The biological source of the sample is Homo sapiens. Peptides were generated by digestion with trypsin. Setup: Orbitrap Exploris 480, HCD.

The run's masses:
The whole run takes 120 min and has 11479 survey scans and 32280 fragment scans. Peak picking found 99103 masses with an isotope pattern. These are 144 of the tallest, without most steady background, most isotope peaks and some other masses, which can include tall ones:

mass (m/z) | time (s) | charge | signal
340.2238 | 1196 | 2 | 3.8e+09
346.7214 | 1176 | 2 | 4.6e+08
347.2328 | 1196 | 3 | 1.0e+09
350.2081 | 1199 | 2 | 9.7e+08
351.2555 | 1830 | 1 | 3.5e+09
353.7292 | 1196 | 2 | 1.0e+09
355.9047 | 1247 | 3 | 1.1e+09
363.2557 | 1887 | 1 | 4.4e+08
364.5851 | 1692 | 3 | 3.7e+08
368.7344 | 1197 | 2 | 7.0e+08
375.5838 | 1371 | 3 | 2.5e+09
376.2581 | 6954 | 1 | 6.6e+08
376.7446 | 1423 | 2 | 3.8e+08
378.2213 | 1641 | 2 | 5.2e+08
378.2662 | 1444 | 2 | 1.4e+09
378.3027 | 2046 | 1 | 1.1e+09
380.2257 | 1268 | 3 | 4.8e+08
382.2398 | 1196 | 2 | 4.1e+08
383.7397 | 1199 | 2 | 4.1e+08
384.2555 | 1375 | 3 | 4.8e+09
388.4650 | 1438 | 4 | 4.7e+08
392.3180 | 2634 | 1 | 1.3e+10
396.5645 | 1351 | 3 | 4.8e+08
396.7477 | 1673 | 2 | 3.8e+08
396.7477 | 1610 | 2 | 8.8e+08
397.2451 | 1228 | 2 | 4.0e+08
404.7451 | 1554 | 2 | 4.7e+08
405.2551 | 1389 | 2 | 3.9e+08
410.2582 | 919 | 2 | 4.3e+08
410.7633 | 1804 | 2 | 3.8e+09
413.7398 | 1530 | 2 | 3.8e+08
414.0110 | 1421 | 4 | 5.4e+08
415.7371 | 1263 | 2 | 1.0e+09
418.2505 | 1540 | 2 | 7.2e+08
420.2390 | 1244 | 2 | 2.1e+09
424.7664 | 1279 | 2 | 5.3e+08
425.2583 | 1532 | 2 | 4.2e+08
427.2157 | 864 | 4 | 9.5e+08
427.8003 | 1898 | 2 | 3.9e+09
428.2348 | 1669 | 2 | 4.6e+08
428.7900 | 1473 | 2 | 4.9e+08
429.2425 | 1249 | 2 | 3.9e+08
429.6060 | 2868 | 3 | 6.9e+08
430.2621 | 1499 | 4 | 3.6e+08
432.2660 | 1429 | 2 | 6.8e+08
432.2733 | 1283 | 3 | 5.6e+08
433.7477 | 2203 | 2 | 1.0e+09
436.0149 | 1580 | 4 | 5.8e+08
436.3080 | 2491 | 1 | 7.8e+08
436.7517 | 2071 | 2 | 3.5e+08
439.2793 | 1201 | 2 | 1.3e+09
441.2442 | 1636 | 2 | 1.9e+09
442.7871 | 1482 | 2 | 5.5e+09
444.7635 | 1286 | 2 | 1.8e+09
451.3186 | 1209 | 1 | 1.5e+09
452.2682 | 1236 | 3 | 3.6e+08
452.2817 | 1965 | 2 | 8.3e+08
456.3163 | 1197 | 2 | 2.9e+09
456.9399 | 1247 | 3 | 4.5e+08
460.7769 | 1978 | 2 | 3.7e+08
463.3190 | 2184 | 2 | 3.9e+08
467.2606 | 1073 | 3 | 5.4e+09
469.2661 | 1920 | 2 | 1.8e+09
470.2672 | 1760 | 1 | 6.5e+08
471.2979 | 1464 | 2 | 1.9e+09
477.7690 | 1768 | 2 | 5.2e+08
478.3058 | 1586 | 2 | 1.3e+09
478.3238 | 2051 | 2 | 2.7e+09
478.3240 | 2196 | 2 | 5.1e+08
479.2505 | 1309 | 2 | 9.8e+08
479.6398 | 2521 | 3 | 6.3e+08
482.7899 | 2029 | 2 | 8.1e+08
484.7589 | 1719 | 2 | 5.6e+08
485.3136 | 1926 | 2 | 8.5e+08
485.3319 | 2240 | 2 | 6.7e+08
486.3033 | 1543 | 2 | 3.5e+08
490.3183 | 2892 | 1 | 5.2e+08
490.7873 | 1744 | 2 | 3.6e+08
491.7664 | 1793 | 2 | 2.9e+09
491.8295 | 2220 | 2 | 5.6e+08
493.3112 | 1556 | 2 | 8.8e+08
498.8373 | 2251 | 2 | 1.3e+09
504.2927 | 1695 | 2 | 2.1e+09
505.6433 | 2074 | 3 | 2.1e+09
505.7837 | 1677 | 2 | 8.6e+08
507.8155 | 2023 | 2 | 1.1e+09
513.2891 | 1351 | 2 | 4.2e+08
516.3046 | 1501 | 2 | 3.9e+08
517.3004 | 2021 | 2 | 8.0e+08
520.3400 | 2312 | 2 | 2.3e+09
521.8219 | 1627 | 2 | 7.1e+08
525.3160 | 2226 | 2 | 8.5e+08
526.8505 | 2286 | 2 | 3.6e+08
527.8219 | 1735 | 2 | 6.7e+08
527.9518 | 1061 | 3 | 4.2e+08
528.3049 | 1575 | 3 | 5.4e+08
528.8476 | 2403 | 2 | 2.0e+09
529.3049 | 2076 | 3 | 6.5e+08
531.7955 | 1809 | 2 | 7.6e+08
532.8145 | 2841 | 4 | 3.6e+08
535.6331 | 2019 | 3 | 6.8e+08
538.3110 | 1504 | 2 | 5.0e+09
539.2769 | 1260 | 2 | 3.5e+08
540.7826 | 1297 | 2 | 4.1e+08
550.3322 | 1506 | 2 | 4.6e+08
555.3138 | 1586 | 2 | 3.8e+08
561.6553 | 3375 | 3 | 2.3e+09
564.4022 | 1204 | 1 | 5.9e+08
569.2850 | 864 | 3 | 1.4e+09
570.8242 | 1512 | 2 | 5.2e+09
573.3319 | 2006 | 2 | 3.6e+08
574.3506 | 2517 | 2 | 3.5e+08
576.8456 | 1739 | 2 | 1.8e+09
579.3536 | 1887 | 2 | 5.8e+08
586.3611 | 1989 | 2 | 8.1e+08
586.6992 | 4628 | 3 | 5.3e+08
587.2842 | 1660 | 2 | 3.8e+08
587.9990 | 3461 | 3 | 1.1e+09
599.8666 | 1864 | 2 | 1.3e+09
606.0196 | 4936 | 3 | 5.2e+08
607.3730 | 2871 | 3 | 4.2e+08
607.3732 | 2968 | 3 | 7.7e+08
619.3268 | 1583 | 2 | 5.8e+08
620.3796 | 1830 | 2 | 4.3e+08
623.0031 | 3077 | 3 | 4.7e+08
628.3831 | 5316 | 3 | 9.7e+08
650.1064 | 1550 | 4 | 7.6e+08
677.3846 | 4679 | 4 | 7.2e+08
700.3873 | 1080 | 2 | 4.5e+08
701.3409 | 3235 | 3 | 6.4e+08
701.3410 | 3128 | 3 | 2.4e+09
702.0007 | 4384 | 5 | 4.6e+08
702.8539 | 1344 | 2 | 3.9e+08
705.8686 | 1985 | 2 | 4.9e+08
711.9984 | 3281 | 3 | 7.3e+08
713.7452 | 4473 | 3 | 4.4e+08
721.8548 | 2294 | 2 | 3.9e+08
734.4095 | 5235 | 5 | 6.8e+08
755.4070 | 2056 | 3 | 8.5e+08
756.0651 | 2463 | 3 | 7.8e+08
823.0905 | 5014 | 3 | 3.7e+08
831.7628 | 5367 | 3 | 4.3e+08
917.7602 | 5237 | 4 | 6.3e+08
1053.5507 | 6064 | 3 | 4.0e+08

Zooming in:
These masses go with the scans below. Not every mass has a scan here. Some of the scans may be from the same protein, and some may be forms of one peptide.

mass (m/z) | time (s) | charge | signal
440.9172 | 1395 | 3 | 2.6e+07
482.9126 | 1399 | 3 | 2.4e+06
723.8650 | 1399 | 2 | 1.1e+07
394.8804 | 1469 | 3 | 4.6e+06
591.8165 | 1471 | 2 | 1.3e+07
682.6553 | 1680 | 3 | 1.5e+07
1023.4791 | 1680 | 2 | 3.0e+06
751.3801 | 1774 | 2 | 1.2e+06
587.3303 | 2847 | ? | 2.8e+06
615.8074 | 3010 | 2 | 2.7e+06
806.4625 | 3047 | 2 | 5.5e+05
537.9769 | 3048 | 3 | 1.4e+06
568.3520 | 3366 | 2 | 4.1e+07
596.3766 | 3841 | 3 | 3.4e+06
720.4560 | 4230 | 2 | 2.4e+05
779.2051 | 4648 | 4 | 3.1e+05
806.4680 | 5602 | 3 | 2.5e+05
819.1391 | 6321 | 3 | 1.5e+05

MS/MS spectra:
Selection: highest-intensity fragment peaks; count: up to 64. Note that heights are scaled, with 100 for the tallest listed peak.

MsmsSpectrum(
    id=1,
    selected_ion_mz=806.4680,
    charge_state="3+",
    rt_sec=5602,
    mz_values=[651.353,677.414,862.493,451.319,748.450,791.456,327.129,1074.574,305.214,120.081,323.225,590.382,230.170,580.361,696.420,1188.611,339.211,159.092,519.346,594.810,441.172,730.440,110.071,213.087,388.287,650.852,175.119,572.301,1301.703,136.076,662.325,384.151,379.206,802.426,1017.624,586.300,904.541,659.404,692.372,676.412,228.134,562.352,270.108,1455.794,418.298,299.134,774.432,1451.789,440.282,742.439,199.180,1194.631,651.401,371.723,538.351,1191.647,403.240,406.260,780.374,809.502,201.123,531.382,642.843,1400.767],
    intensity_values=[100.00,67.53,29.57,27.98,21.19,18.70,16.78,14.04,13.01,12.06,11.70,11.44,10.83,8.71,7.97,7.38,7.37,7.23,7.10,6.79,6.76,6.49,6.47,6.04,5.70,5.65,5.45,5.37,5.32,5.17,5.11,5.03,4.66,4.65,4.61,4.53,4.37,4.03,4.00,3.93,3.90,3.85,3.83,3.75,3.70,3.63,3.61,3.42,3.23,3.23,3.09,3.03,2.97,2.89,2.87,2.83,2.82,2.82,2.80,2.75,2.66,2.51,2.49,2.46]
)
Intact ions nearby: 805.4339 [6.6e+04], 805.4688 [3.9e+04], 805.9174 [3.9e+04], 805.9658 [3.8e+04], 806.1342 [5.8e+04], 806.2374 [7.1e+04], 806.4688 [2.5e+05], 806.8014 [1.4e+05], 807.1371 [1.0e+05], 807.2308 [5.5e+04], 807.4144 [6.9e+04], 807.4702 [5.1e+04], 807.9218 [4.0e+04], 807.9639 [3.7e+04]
Possible sequences:
1. (tmtpro)-TLASAGGPDNLVLLNPEK(tmtpro) (prob. 99%)
Protein: Alpha-adducin (ADD1, P35611)
Marked peaks: internal PD = 213.087, internal NL = 228.134, internal GPD = 270.108, tag ion = 305.214, internal PDN = 327.129, y3 2+ = 339.211, internal GPDN = 384.151, b1 = 406.260, y1 = 451.319, b2 = 519.346, y2-H2O = 562.352, y2 = 580.361, b3 = 590.382, b4-H2O = 659.404, b4 = 677.414, b5-H2O = 730.440, b5 = 748.450, y4-NH3 = 774.432, y4 = 791.456, b7 = 862.493, y5 = 904.541, y6 = 1017.624, b9 = 1074.574, b10 = 1188.611, b11 = 1301.703, b12 = 1400.767

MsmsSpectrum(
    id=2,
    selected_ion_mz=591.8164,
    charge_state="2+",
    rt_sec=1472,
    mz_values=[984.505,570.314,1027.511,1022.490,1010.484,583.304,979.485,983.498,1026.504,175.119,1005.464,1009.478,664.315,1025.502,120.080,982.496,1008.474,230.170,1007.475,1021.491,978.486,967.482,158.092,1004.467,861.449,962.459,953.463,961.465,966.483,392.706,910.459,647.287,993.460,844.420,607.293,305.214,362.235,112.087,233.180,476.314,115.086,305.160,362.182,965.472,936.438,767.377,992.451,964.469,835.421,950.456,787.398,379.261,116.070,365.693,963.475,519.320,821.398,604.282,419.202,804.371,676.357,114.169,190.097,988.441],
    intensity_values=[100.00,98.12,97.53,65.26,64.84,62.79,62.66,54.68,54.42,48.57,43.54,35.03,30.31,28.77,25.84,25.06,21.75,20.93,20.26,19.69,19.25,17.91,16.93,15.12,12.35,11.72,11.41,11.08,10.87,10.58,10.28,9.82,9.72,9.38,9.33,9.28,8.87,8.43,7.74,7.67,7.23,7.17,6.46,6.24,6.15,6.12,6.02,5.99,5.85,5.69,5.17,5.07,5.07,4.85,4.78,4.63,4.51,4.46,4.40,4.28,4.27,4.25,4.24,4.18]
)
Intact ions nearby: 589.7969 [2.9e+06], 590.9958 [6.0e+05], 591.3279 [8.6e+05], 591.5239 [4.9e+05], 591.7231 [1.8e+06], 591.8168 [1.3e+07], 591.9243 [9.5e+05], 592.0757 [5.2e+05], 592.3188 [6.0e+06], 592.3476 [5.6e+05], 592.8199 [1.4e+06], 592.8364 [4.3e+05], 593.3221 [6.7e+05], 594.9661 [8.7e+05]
Possible sequences:
1. (tmtpro)-GR(cit)GGGGGGFR (prob. 90%)
Protein: Keratin, type II cytoskeletal 2 epidermal (KRT2, P35908) (or a close relative), a common contaminant
Marked peaks: imm R-NH3 = 112.087, imm F = 120.080, y1-NH3 = 158.092, y1 = 175.119, y2-NH3 = 305.160, tag ion = 305.214, y3-NH3 = 362.182, b1 = 362.235, b6-NH3 2+ = 365.693, y4-NH3 = 419.202, b2 = 519.320, p-NH3 2+ = 583.304, y7 = 607.293, y8-NH3 = 647.287, y8 = 664.315, b7-NH3 = 787.398, y9-NH3 = 804.371, y9 = 821.398, b8-NH3 = 844.420, b8 = 861.449

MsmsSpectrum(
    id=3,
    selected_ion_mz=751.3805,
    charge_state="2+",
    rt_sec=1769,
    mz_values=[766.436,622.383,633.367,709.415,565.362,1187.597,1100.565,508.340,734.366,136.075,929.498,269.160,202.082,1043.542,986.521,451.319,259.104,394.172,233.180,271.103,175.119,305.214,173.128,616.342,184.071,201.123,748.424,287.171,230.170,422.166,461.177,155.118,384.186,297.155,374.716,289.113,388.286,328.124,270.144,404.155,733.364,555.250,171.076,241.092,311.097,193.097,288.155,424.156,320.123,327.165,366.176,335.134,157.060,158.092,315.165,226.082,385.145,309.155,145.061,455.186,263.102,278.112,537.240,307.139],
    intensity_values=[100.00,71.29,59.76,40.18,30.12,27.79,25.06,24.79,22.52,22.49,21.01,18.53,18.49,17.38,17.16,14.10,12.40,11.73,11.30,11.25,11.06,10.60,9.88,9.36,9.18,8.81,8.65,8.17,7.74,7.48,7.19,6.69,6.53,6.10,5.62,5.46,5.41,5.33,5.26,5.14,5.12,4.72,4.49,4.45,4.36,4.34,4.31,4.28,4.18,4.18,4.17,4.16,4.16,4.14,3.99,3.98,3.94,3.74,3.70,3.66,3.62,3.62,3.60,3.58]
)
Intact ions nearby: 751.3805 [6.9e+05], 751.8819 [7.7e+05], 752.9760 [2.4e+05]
Possible sequences:
1. GGSISGGGYGSGGGK(tmtpro) (prob. 99%)
Protein: Keratin, type II cytoskeletal 2 epidermal (KRT2, P35908) (or a close relative), a common contaminant
Marked peaks: imm Y = 136.075, internal GS = 145.061, internal SI-CO = 173.128, b3-H2O = 184.071, internal SI = 201.123, b3 = 202.082, internal SGGG = 259.104, internal SIS-H2O = 270.144, internal GGY = 278.112, a4 = 287.171, internal SIS = 288.155, b4-H2O = 297.155, tag ion = 305.214, b4 = 315.165, internal GGGY = 335.134, b5-H2O = 384.186, y1 = 451.319, y2 = 508.340, b8-H2O = 555.250, y3 = 565.362, y4 = 622.383, y5 = 709.415, y6-H2O = 748.424, y6 = 766.436, y7 = 929.498, y8 = 986.521, y9 = 1043.542, y10 = 1100.565, y11 = 1187.597

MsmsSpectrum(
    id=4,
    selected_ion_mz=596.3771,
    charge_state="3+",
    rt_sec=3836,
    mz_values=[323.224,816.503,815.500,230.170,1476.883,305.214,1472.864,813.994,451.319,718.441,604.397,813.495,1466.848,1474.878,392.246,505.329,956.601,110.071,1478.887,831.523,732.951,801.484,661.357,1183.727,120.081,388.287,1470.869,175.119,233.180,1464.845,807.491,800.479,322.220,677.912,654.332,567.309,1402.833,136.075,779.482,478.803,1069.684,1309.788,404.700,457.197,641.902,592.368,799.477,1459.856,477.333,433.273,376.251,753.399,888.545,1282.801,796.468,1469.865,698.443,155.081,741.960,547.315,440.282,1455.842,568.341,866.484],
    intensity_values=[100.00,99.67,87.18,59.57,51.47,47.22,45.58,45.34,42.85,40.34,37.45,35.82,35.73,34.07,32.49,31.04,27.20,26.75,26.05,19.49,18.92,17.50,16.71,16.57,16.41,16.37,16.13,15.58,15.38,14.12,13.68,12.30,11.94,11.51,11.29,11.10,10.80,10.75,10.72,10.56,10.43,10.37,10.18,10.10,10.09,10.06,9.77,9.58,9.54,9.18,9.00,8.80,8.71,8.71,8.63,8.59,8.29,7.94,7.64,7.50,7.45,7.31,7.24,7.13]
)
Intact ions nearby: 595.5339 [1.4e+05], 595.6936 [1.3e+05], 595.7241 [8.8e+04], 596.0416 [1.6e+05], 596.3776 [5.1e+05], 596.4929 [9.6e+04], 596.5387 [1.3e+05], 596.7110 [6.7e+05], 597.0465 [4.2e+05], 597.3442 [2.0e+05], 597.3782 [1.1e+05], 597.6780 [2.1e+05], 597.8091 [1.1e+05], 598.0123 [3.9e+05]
Possible sequences: unknown

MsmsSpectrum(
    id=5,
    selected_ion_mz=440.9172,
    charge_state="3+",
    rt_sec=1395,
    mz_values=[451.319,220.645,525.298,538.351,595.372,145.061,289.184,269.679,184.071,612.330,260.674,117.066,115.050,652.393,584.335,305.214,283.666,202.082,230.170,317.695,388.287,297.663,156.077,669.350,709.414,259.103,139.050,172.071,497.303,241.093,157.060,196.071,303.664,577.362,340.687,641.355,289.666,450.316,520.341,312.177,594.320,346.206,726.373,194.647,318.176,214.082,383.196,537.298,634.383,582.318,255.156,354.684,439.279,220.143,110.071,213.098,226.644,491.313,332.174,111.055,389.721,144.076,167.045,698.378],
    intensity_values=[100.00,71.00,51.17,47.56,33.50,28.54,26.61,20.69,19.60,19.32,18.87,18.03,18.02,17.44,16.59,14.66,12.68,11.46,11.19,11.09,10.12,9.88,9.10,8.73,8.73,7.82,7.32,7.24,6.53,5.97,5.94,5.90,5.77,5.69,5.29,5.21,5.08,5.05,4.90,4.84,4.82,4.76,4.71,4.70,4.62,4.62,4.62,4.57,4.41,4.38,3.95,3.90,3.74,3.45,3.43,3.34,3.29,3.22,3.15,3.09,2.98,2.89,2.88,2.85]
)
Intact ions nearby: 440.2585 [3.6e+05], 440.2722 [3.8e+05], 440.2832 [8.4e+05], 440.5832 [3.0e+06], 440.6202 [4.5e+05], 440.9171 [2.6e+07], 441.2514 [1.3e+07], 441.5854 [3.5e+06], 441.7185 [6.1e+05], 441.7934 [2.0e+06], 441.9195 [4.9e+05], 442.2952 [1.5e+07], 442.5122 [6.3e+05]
Possible sequences:
1. (tmtpro)-YGSGGGSK(tmtpro) (prob. 99%)
Protein: Keratin, type II cytoskeletal 2 epidermal (KRT2, P35908) (or a close relative), a common contaminant
Marked peaks: internal GG = 115.050, internal GS-CO = 117.066, internal GS = 145.061, internal GGG = 172.071, internal GSG-H2O = 184.071, internal GSG = 202.082, internal GSGG = 259.103, y2-H2O 2+ = 260.674, y2 2+ = 269.679, y3-H2O 2+ = 289.184, tag ion = 305.214, y4-H2O 2+ = 317.695, y5-H2O 2+ = 346.206, y6-H2O 2+ = 389.721, y1 = 451.319, a2 = 497.303, y2-H2O = 520.341, b2 = 525.298, y2 = 538.351, y3-H2O = 577.362, a3 = 584.335, b3-H2O = 594.320, y3 = 595.372, b3 = 612.330, y4-H2O = 634.383, a4 = 641.355, y4 = 652.393, b4 = 669.350, a5 = 698.378, y5 = 709.414, b5 = 726.373

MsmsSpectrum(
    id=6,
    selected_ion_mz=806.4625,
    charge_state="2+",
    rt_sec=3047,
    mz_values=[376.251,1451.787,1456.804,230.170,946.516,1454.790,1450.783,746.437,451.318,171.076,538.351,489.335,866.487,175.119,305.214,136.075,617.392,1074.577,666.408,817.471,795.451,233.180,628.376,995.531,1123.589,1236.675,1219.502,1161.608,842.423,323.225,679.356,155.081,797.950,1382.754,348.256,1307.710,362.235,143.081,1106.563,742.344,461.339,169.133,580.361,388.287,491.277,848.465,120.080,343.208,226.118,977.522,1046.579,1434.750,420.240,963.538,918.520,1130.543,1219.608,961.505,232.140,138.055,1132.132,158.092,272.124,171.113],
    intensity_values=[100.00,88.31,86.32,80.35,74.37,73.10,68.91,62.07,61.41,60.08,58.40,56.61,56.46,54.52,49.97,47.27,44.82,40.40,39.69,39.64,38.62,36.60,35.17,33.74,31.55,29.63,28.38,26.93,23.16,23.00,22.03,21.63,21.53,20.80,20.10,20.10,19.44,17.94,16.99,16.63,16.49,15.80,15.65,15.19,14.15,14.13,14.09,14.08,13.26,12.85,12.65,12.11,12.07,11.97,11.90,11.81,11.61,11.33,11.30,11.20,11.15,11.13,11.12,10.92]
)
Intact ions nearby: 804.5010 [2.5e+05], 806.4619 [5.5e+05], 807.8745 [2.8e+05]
Possible sequences:
1. (tmtpro)-ALQEAEQSK(tmtpro) (prob. 99%)
Protein: E3 ubiquitin-protein ligase TRIM47 (TRIM47, Q96LD4)
Marked peaks: tag ion = 305.214, a1 = 348.256, b1 = 376.251, y1 = 451.318, a2 = 461.339, b2 = 489.335, y2 = 538.351, b3 = 617.392, y3 = 666.408, b4 = 746.437, y4 = 795.451, p-NH3 2+ = 797.950, b5 = 817.471, y5 = 866.487, a6 = 918.520, b6 = 946.516, y6-H2O = 977.522, y6 = 995.531, a7 = 1046.579, b7 = 1074.577, y7-NH3 = 1106.563, y7 = 1123.589, b8 = 1161.608, y8 = 1236.675

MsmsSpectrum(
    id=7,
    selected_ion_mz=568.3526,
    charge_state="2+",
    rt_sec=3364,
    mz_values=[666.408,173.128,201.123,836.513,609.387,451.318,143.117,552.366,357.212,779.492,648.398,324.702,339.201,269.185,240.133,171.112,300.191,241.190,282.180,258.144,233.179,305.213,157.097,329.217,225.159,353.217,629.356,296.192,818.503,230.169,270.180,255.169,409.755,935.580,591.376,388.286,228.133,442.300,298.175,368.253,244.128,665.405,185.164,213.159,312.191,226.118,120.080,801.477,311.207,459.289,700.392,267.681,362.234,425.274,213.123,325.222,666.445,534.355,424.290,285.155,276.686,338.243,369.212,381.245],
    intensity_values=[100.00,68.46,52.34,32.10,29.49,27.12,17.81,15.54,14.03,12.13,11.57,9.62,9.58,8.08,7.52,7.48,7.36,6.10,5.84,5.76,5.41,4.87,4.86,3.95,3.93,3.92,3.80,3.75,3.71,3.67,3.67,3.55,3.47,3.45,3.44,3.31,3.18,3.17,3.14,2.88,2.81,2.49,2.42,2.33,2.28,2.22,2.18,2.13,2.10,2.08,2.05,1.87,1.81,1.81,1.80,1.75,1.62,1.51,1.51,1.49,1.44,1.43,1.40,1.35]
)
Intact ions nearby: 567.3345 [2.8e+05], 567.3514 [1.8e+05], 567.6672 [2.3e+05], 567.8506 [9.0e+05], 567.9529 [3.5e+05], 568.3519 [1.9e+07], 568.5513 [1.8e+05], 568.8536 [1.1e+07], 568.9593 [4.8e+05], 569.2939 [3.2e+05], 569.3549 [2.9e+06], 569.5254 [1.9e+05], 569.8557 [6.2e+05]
Possible sequences:
1. SLVGLGGTK(tmtpro) (prob. 99%)
Protein: Keratin, type II cytoskeletal 2 epidermal (KRT2, P35908) (or a close relative), a common contaminant
Marked peaks: internal GL-CO = 143.117, internal VG = 157.097, internal GL = 171.112, a2 = 173.128, internal LV-CO = 185.164, b2 = 201.123, internal LV = 213.159, internal GLG = 228.133, internal LVG = 270.180, b3-H2O = 282.180, internal GLGG = 285.155, b3 = 300.191, tag ion = 305.213, y4-H2O 2+ = 324.702, a4 = 329.217, b4-H2O = 339.201, b4 = 357.212, y5-H2O 2+ = 381.245, y6-H2O 2+ = 409.755, y1 = 451.318, y7-H2O 2+ = 459.289, y2-H2O = 534.355, y2 = 552.366, y3-H2O = 591.376, y3 = 609.387, y4-H2O = 648.398, y4 = 666.408, y5 = 779.492, y6-H2O = 818.503, y6 = 836.513, y7 = 935.580

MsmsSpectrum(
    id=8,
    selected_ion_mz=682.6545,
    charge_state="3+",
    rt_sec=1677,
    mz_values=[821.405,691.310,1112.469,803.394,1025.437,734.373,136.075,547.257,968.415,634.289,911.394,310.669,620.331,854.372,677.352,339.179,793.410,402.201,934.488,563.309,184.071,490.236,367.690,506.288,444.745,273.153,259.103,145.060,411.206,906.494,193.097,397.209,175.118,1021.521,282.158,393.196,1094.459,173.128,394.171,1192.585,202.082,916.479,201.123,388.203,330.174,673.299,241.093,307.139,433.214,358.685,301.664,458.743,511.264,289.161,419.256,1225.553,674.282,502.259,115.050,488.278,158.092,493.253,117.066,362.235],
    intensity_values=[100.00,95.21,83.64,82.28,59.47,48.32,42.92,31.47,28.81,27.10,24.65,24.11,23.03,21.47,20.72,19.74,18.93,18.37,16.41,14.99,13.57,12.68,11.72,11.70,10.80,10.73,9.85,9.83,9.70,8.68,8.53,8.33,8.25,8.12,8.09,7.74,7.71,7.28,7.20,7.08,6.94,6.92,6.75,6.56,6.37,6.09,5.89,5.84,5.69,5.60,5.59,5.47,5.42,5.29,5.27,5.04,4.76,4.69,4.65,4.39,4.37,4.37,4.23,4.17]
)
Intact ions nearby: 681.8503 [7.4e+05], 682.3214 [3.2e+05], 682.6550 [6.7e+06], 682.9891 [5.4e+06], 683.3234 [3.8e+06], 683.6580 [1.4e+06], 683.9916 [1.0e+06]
Possible sequences:
1. (tmtpro)-GGSGGGGSISGGGYGSGGGSGGR (prob. 99%)
Protein: Keratin, type II cytoskeletal 2 epidermal (KRT2, P35908) (or a close relative), a common contaminant
Marked peaks: internal GG = 115.050, internal GS-CO = 117.066, imm Y = 136.075, internal GS = 145.060, y1-NH3 = 158.092, internal SI-CO = 173.128, y1 = 175.118, internal GSG-H2O = 184.071, internal SI = 201.123, internal GSG = 202.082, internal GSGG = 259.103, y3 = 289.161, b1 = 362.235, b2 = 419.256, y5 = 433.214, b3-H2O = 488.278, y6 = 490.236, b3 = 506.288, y7 = 547.257, b4 = 563.309, b5 = 620.331, y8 = 634.289, y9-H2O = 673.299, y9-NH3 = 674.282, b6 = 677.352, y9 = 691.310, b7 = 734.373, a8 = 793.410, b8-H2O = 803.394, b8 = 821.405, y10 = 854.372, a9 = 906.494, y11 = 911.394, b9-H2O = 916.479, b9 = 934.488, y12 = 968.415, b10 = 1021.521, y13 = 1025.437, y14-H2O = 1094.459, y14 = 1112.469, b13 = 1192.585, y15 = 1225.553

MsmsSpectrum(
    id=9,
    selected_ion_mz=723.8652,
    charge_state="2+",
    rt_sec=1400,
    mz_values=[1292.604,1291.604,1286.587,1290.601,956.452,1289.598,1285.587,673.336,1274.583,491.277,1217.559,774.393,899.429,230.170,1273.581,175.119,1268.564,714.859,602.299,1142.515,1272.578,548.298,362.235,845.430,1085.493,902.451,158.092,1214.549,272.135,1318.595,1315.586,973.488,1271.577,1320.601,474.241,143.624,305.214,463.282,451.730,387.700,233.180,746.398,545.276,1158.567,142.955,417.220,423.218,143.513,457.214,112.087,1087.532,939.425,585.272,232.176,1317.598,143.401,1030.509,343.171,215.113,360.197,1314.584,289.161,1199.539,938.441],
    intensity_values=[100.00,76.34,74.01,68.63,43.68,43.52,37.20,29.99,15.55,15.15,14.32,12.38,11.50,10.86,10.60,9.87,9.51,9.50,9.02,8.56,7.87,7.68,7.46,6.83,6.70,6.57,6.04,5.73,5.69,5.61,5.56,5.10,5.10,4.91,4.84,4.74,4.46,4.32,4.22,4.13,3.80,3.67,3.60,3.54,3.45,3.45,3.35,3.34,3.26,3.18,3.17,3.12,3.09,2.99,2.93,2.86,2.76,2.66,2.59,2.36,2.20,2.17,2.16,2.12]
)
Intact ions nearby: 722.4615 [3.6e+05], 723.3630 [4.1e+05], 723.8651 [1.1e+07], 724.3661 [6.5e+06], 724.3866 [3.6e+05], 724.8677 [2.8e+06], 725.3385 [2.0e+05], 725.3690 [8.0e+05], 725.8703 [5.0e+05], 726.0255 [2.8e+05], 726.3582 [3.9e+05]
Possible sequences:
1. (tmtpro)-GEGPEAGAGGAGGR (prob. 99%)
Protein: Isoform 2 of Extended synaptotagmin-2 (ESYT2, A0FGR8-2)
Marked peaks: imm R-NH3 = 112.087, y1-NH3 = 158.092, y1 = 175.119, y2-NH3 = 215.113, y3-NH3 = 272.135, y3 = 289.161, tag ion = 305.214, y4-NH3 = 343.171, y4 = 360.197, b1 = 362.235, y5 = 417.220, y6-NH3 = 457.214, a2 = 463.282, y6 = 474.241, b2 = 491.277, y7 = 545.276, b3 = 548.298, y8-NH3 = 585.272, y8 = 602.299, y9 = 673.336, p-H2O 2+ = 714.859, a5 = 746.398, b5 = 774.393, b6 = 845.430, y11 = 899.429, b7 = 902.451, y12-H2O = 938.441, y12-NH3 = 939.425, y12 = 956.452, b8 = 973.488, b9 = 1030.509, y13 = 1085.493, b10 = 1087.532, b11 = 1158.567

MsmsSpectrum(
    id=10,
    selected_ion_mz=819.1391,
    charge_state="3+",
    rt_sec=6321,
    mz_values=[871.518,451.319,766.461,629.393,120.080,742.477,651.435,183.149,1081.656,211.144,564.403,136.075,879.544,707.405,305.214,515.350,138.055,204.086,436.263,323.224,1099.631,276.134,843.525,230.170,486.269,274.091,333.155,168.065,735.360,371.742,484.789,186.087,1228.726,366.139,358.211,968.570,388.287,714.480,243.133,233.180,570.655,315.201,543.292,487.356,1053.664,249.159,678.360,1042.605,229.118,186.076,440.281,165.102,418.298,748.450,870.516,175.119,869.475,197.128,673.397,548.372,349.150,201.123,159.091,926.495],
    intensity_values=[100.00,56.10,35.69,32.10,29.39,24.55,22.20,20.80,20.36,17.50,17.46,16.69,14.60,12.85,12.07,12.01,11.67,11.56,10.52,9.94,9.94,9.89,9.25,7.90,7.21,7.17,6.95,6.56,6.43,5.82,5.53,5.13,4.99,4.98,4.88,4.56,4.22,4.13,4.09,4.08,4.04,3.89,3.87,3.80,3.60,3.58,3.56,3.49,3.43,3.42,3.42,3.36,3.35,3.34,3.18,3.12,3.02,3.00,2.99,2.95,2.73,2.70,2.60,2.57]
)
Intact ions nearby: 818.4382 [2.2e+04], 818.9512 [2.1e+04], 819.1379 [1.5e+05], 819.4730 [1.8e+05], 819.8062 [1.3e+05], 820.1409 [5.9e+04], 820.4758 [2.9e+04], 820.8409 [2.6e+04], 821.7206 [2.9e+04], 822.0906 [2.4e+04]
Possible sequences:
1. (tmtpro)-PINLEPIFQGYIDSLK(tmtpro) (prob. 99%)
Protein: Keratin, type II cytoskeletal 2 epidermal (KRT2, P35908) (or a close relative), a common contaminant
Marked peaks: imm F = 120.080, imm Y = 136.075, internal PI-CO = 183.149, internal QG = 186.087, internal SL = 201.123, internal PI = 211.144, internal ID = 229.118, internal LE = 243.133, internal FQ = 276.134, tag ion = 305.214, internal FQG = 333.155, internal QGY = 349.150, internal PIF = 358.211, y1 = 451.319, internal PIFQ = 486.269, a2 = 487.356, b2 = 515.350, internal PIFQG = 543.292, y2 = 564.403, b3 = 629.393, y3 = 651.435, a4 = 714.480, b4 = 742.477, y4-H2O = 748.450, y4 = 766.461, a5 = 843.525, b5 = 871.518, y5 = 879.544, b6 = 968.570, y6 = 1042.605, a7 = 1053.664, b7 = 1081.656, y7 = 1099.631, b8 = 1228.726

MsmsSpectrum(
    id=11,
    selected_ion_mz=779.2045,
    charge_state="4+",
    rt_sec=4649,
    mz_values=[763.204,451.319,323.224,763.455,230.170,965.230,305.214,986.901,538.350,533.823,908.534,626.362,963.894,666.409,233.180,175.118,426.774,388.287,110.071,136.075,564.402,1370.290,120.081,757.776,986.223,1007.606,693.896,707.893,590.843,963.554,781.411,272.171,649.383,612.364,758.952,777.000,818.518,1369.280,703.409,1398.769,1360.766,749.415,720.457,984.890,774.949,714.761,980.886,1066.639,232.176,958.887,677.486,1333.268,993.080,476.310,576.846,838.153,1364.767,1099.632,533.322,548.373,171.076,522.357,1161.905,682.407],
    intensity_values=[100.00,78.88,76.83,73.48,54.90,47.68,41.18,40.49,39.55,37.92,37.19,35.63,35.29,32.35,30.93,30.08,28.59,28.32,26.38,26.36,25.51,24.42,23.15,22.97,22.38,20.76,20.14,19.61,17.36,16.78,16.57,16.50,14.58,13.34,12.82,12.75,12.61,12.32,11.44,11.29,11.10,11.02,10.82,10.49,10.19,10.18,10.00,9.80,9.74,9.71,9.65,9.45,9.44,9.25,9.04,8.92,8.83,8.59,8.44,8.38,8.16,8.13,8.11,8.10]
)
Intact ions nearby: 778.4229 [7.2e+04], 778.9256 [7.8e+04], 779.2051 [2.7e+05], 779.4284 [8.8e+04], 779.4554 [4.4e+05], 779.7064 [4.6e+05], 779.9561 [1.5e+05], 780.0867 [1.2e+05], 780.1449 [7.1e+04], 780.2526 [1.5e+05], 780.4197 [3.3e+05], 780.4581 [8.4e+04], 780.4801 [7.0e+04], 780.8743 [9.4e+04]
Possible sequences:
1. (tmtpro)-K(tmtpro)DVDNAYM(ox)IK(tmtpro)VELQSK(tmtpro) (prob. 99%)
Protein: Keratin, type II cytoskeletal 2 epidermal (KRT2, P35908) (or a close relative), a common contaminant
Marked peaks: imm Y = 136.075, tag ion = 305.214, b2 2+ = 426.774, y1 = 451.319, b3 2+ = 476.310, b4 2+ = 533.823, y2 = 538.350, b5 2+ = 590.843, b6 2+ = 626.362, y3-NH3 = 649.383, y3 = 666.409, b7 2+ = 707.893, y7 2+ = 720.457, p-CH4SO 4+ = 763.204, p-CH4SO 4+ M+1 = 763.455, p-NH3 4+ = 774.949, y8 2+ = 777.000, b8 2+ = 781.411, y5 = 908.534, y6 = 1007.606, b4 = 1066.639

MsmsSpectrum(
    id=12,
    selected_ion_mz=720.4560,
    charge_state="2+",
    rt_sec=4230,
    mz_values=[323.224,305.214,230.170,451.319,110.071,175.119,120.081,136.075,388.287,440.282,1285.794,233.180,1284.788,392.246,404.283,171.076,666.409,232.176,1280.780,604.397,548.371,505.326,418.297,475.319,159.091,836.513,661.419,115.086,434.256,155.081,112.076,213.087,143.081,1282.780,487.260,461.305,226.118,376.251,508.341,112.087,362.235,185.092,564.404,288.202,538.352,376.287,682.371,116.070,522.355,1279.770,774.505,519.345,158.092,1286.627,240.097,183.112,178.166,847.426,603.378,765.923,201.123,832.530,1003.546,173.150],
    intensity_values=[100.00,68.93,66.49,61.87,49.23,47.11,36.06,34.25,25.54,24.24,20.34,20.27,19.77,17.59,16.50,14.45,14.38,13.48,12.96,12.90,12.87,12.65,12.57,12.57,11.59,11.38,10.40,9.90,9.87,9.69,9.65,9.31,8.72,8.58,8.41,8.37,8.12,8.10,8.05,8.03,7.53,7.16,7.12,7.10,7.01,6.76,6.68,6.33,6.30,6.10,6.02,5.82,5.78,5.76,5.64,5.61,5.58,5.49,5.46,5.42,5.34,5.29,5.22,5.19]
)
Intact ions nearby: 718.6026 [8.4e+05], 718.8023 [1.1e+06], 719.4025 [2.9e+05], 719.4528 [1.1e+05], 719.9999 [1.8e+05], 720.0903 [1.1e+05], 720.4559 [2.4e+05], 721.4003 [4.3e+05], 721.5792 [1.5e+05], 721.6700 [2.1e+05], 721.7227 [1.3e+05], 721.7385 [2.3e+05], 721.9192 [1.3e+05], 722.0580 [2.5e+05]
Compared with scan 7, the neutral mass is about 304.21 Da heavier. Shared peaks include scan 7's y1, y4 and y6. Shifted by that mass: scan 7's b2 to 505.326, b3 to 604.397, b4 to 661.419.
Possible sequences:
1. (tmtpro)-SLVGLGGTK(tmtpro) (prob. 90%)
Protein: Keratin, type II cytoskeletal 2 epidermal (KRT2, P35908) (or a close relative), a common contaminant
Marked peaks: tag ion = 305.214, b1 = 392.246, y1 = 451.319, b2 = 505.326, b3 = 604.397, b4 = 661.419, y4 = 666.409, b5 = 774.505, y6 = 836.513

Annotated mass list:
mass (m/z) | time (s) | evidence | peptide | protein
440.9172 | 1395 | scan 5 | (tmtpro)-YGSGGGSK(tmtpro) | KRT2 (or a close relative), a contaminant
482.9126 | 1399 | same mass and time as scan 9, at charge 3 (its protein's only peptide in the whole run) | (tmtpro)-GEGPEAGAGGAGGR | ESYT2 (rests on one peptide)
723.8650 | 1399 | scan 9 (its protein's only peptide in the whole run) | (tmtpro)-GEGPEAGAGGAGGR | ESYT2 (rests on one peptide)
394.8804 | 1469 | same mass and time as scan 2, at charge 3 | (tmtpro)-GR(cit)GGGGGGFR | KRT2 (or a close relative), a contaminant
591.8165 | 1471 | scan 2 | (tmtpro)-GR(cit)GGGGGGFR | KRT2 (or a close relative), a contaminant
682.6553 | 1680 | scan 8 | (tmtpro)-GGSGGGGSISGGGYGSGGGSGGR | KRT2 (or a close relative), a contaminant
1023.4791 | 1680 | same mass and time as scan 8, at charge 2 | (tmtpro)-GGSGGGGSISGGGYGSGGGSGGR | KRT2 (or a close relative), a contaminant
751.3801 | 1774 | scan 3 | GGSISGGGYGSGGGK(tmtpro) | KRT2 (or a close relative), a contaminant
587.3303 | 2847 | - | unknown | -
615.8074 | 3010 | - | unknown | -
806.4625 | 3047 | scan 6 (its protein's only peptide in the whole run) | (tmtpro)-ALQEAEQSK(tmtpro) | TRIM47 (rests on one peptide)
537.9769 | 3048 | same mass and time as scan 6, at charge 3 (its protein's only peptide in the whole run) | (tmtpro)-ALQEAEQSK(tmtpro) | TRIM47 (rests on one peptide)
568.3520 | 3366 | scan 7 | SLVGLGGTK(tmtpro) | KRT2 (or a close relative), a contaminant
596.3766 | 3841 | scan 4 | unknown | -
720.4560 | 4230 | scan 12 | (tmtpro)-SLVGLGGTK(tmtpro) | KRT2 (or a close relative), a contaminant
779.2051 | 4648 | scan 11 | (tmtpro)-K(tmtpro)DVDNAYM(ox)IK(tmtpro)VELQSK(tmtpro) | KRT2 (or a close relative), a contaminant
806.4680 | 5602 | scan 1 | (tmtpro)-TLASAGGPDNLVLLNPEK(tmtpro) | ADD1
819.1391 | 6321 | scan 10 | (tmtpro)-PINLEPIFQGYIDSLK(tmtpro) | KRT2 (or a close relative), a contaminant

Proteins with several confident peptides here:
- Scans 2, 3, 5, 7, 8, 10, 11 and 12: 7 peptides of Keratin, type II cytoskeletal 2 epidermal (KRT2, P35908), a common contaminant. These scans cover residues 11-20, 62-70, 222-237, 287-302 and 550-595 of its 639 residues. 1 of the peptides could also come from a close relative.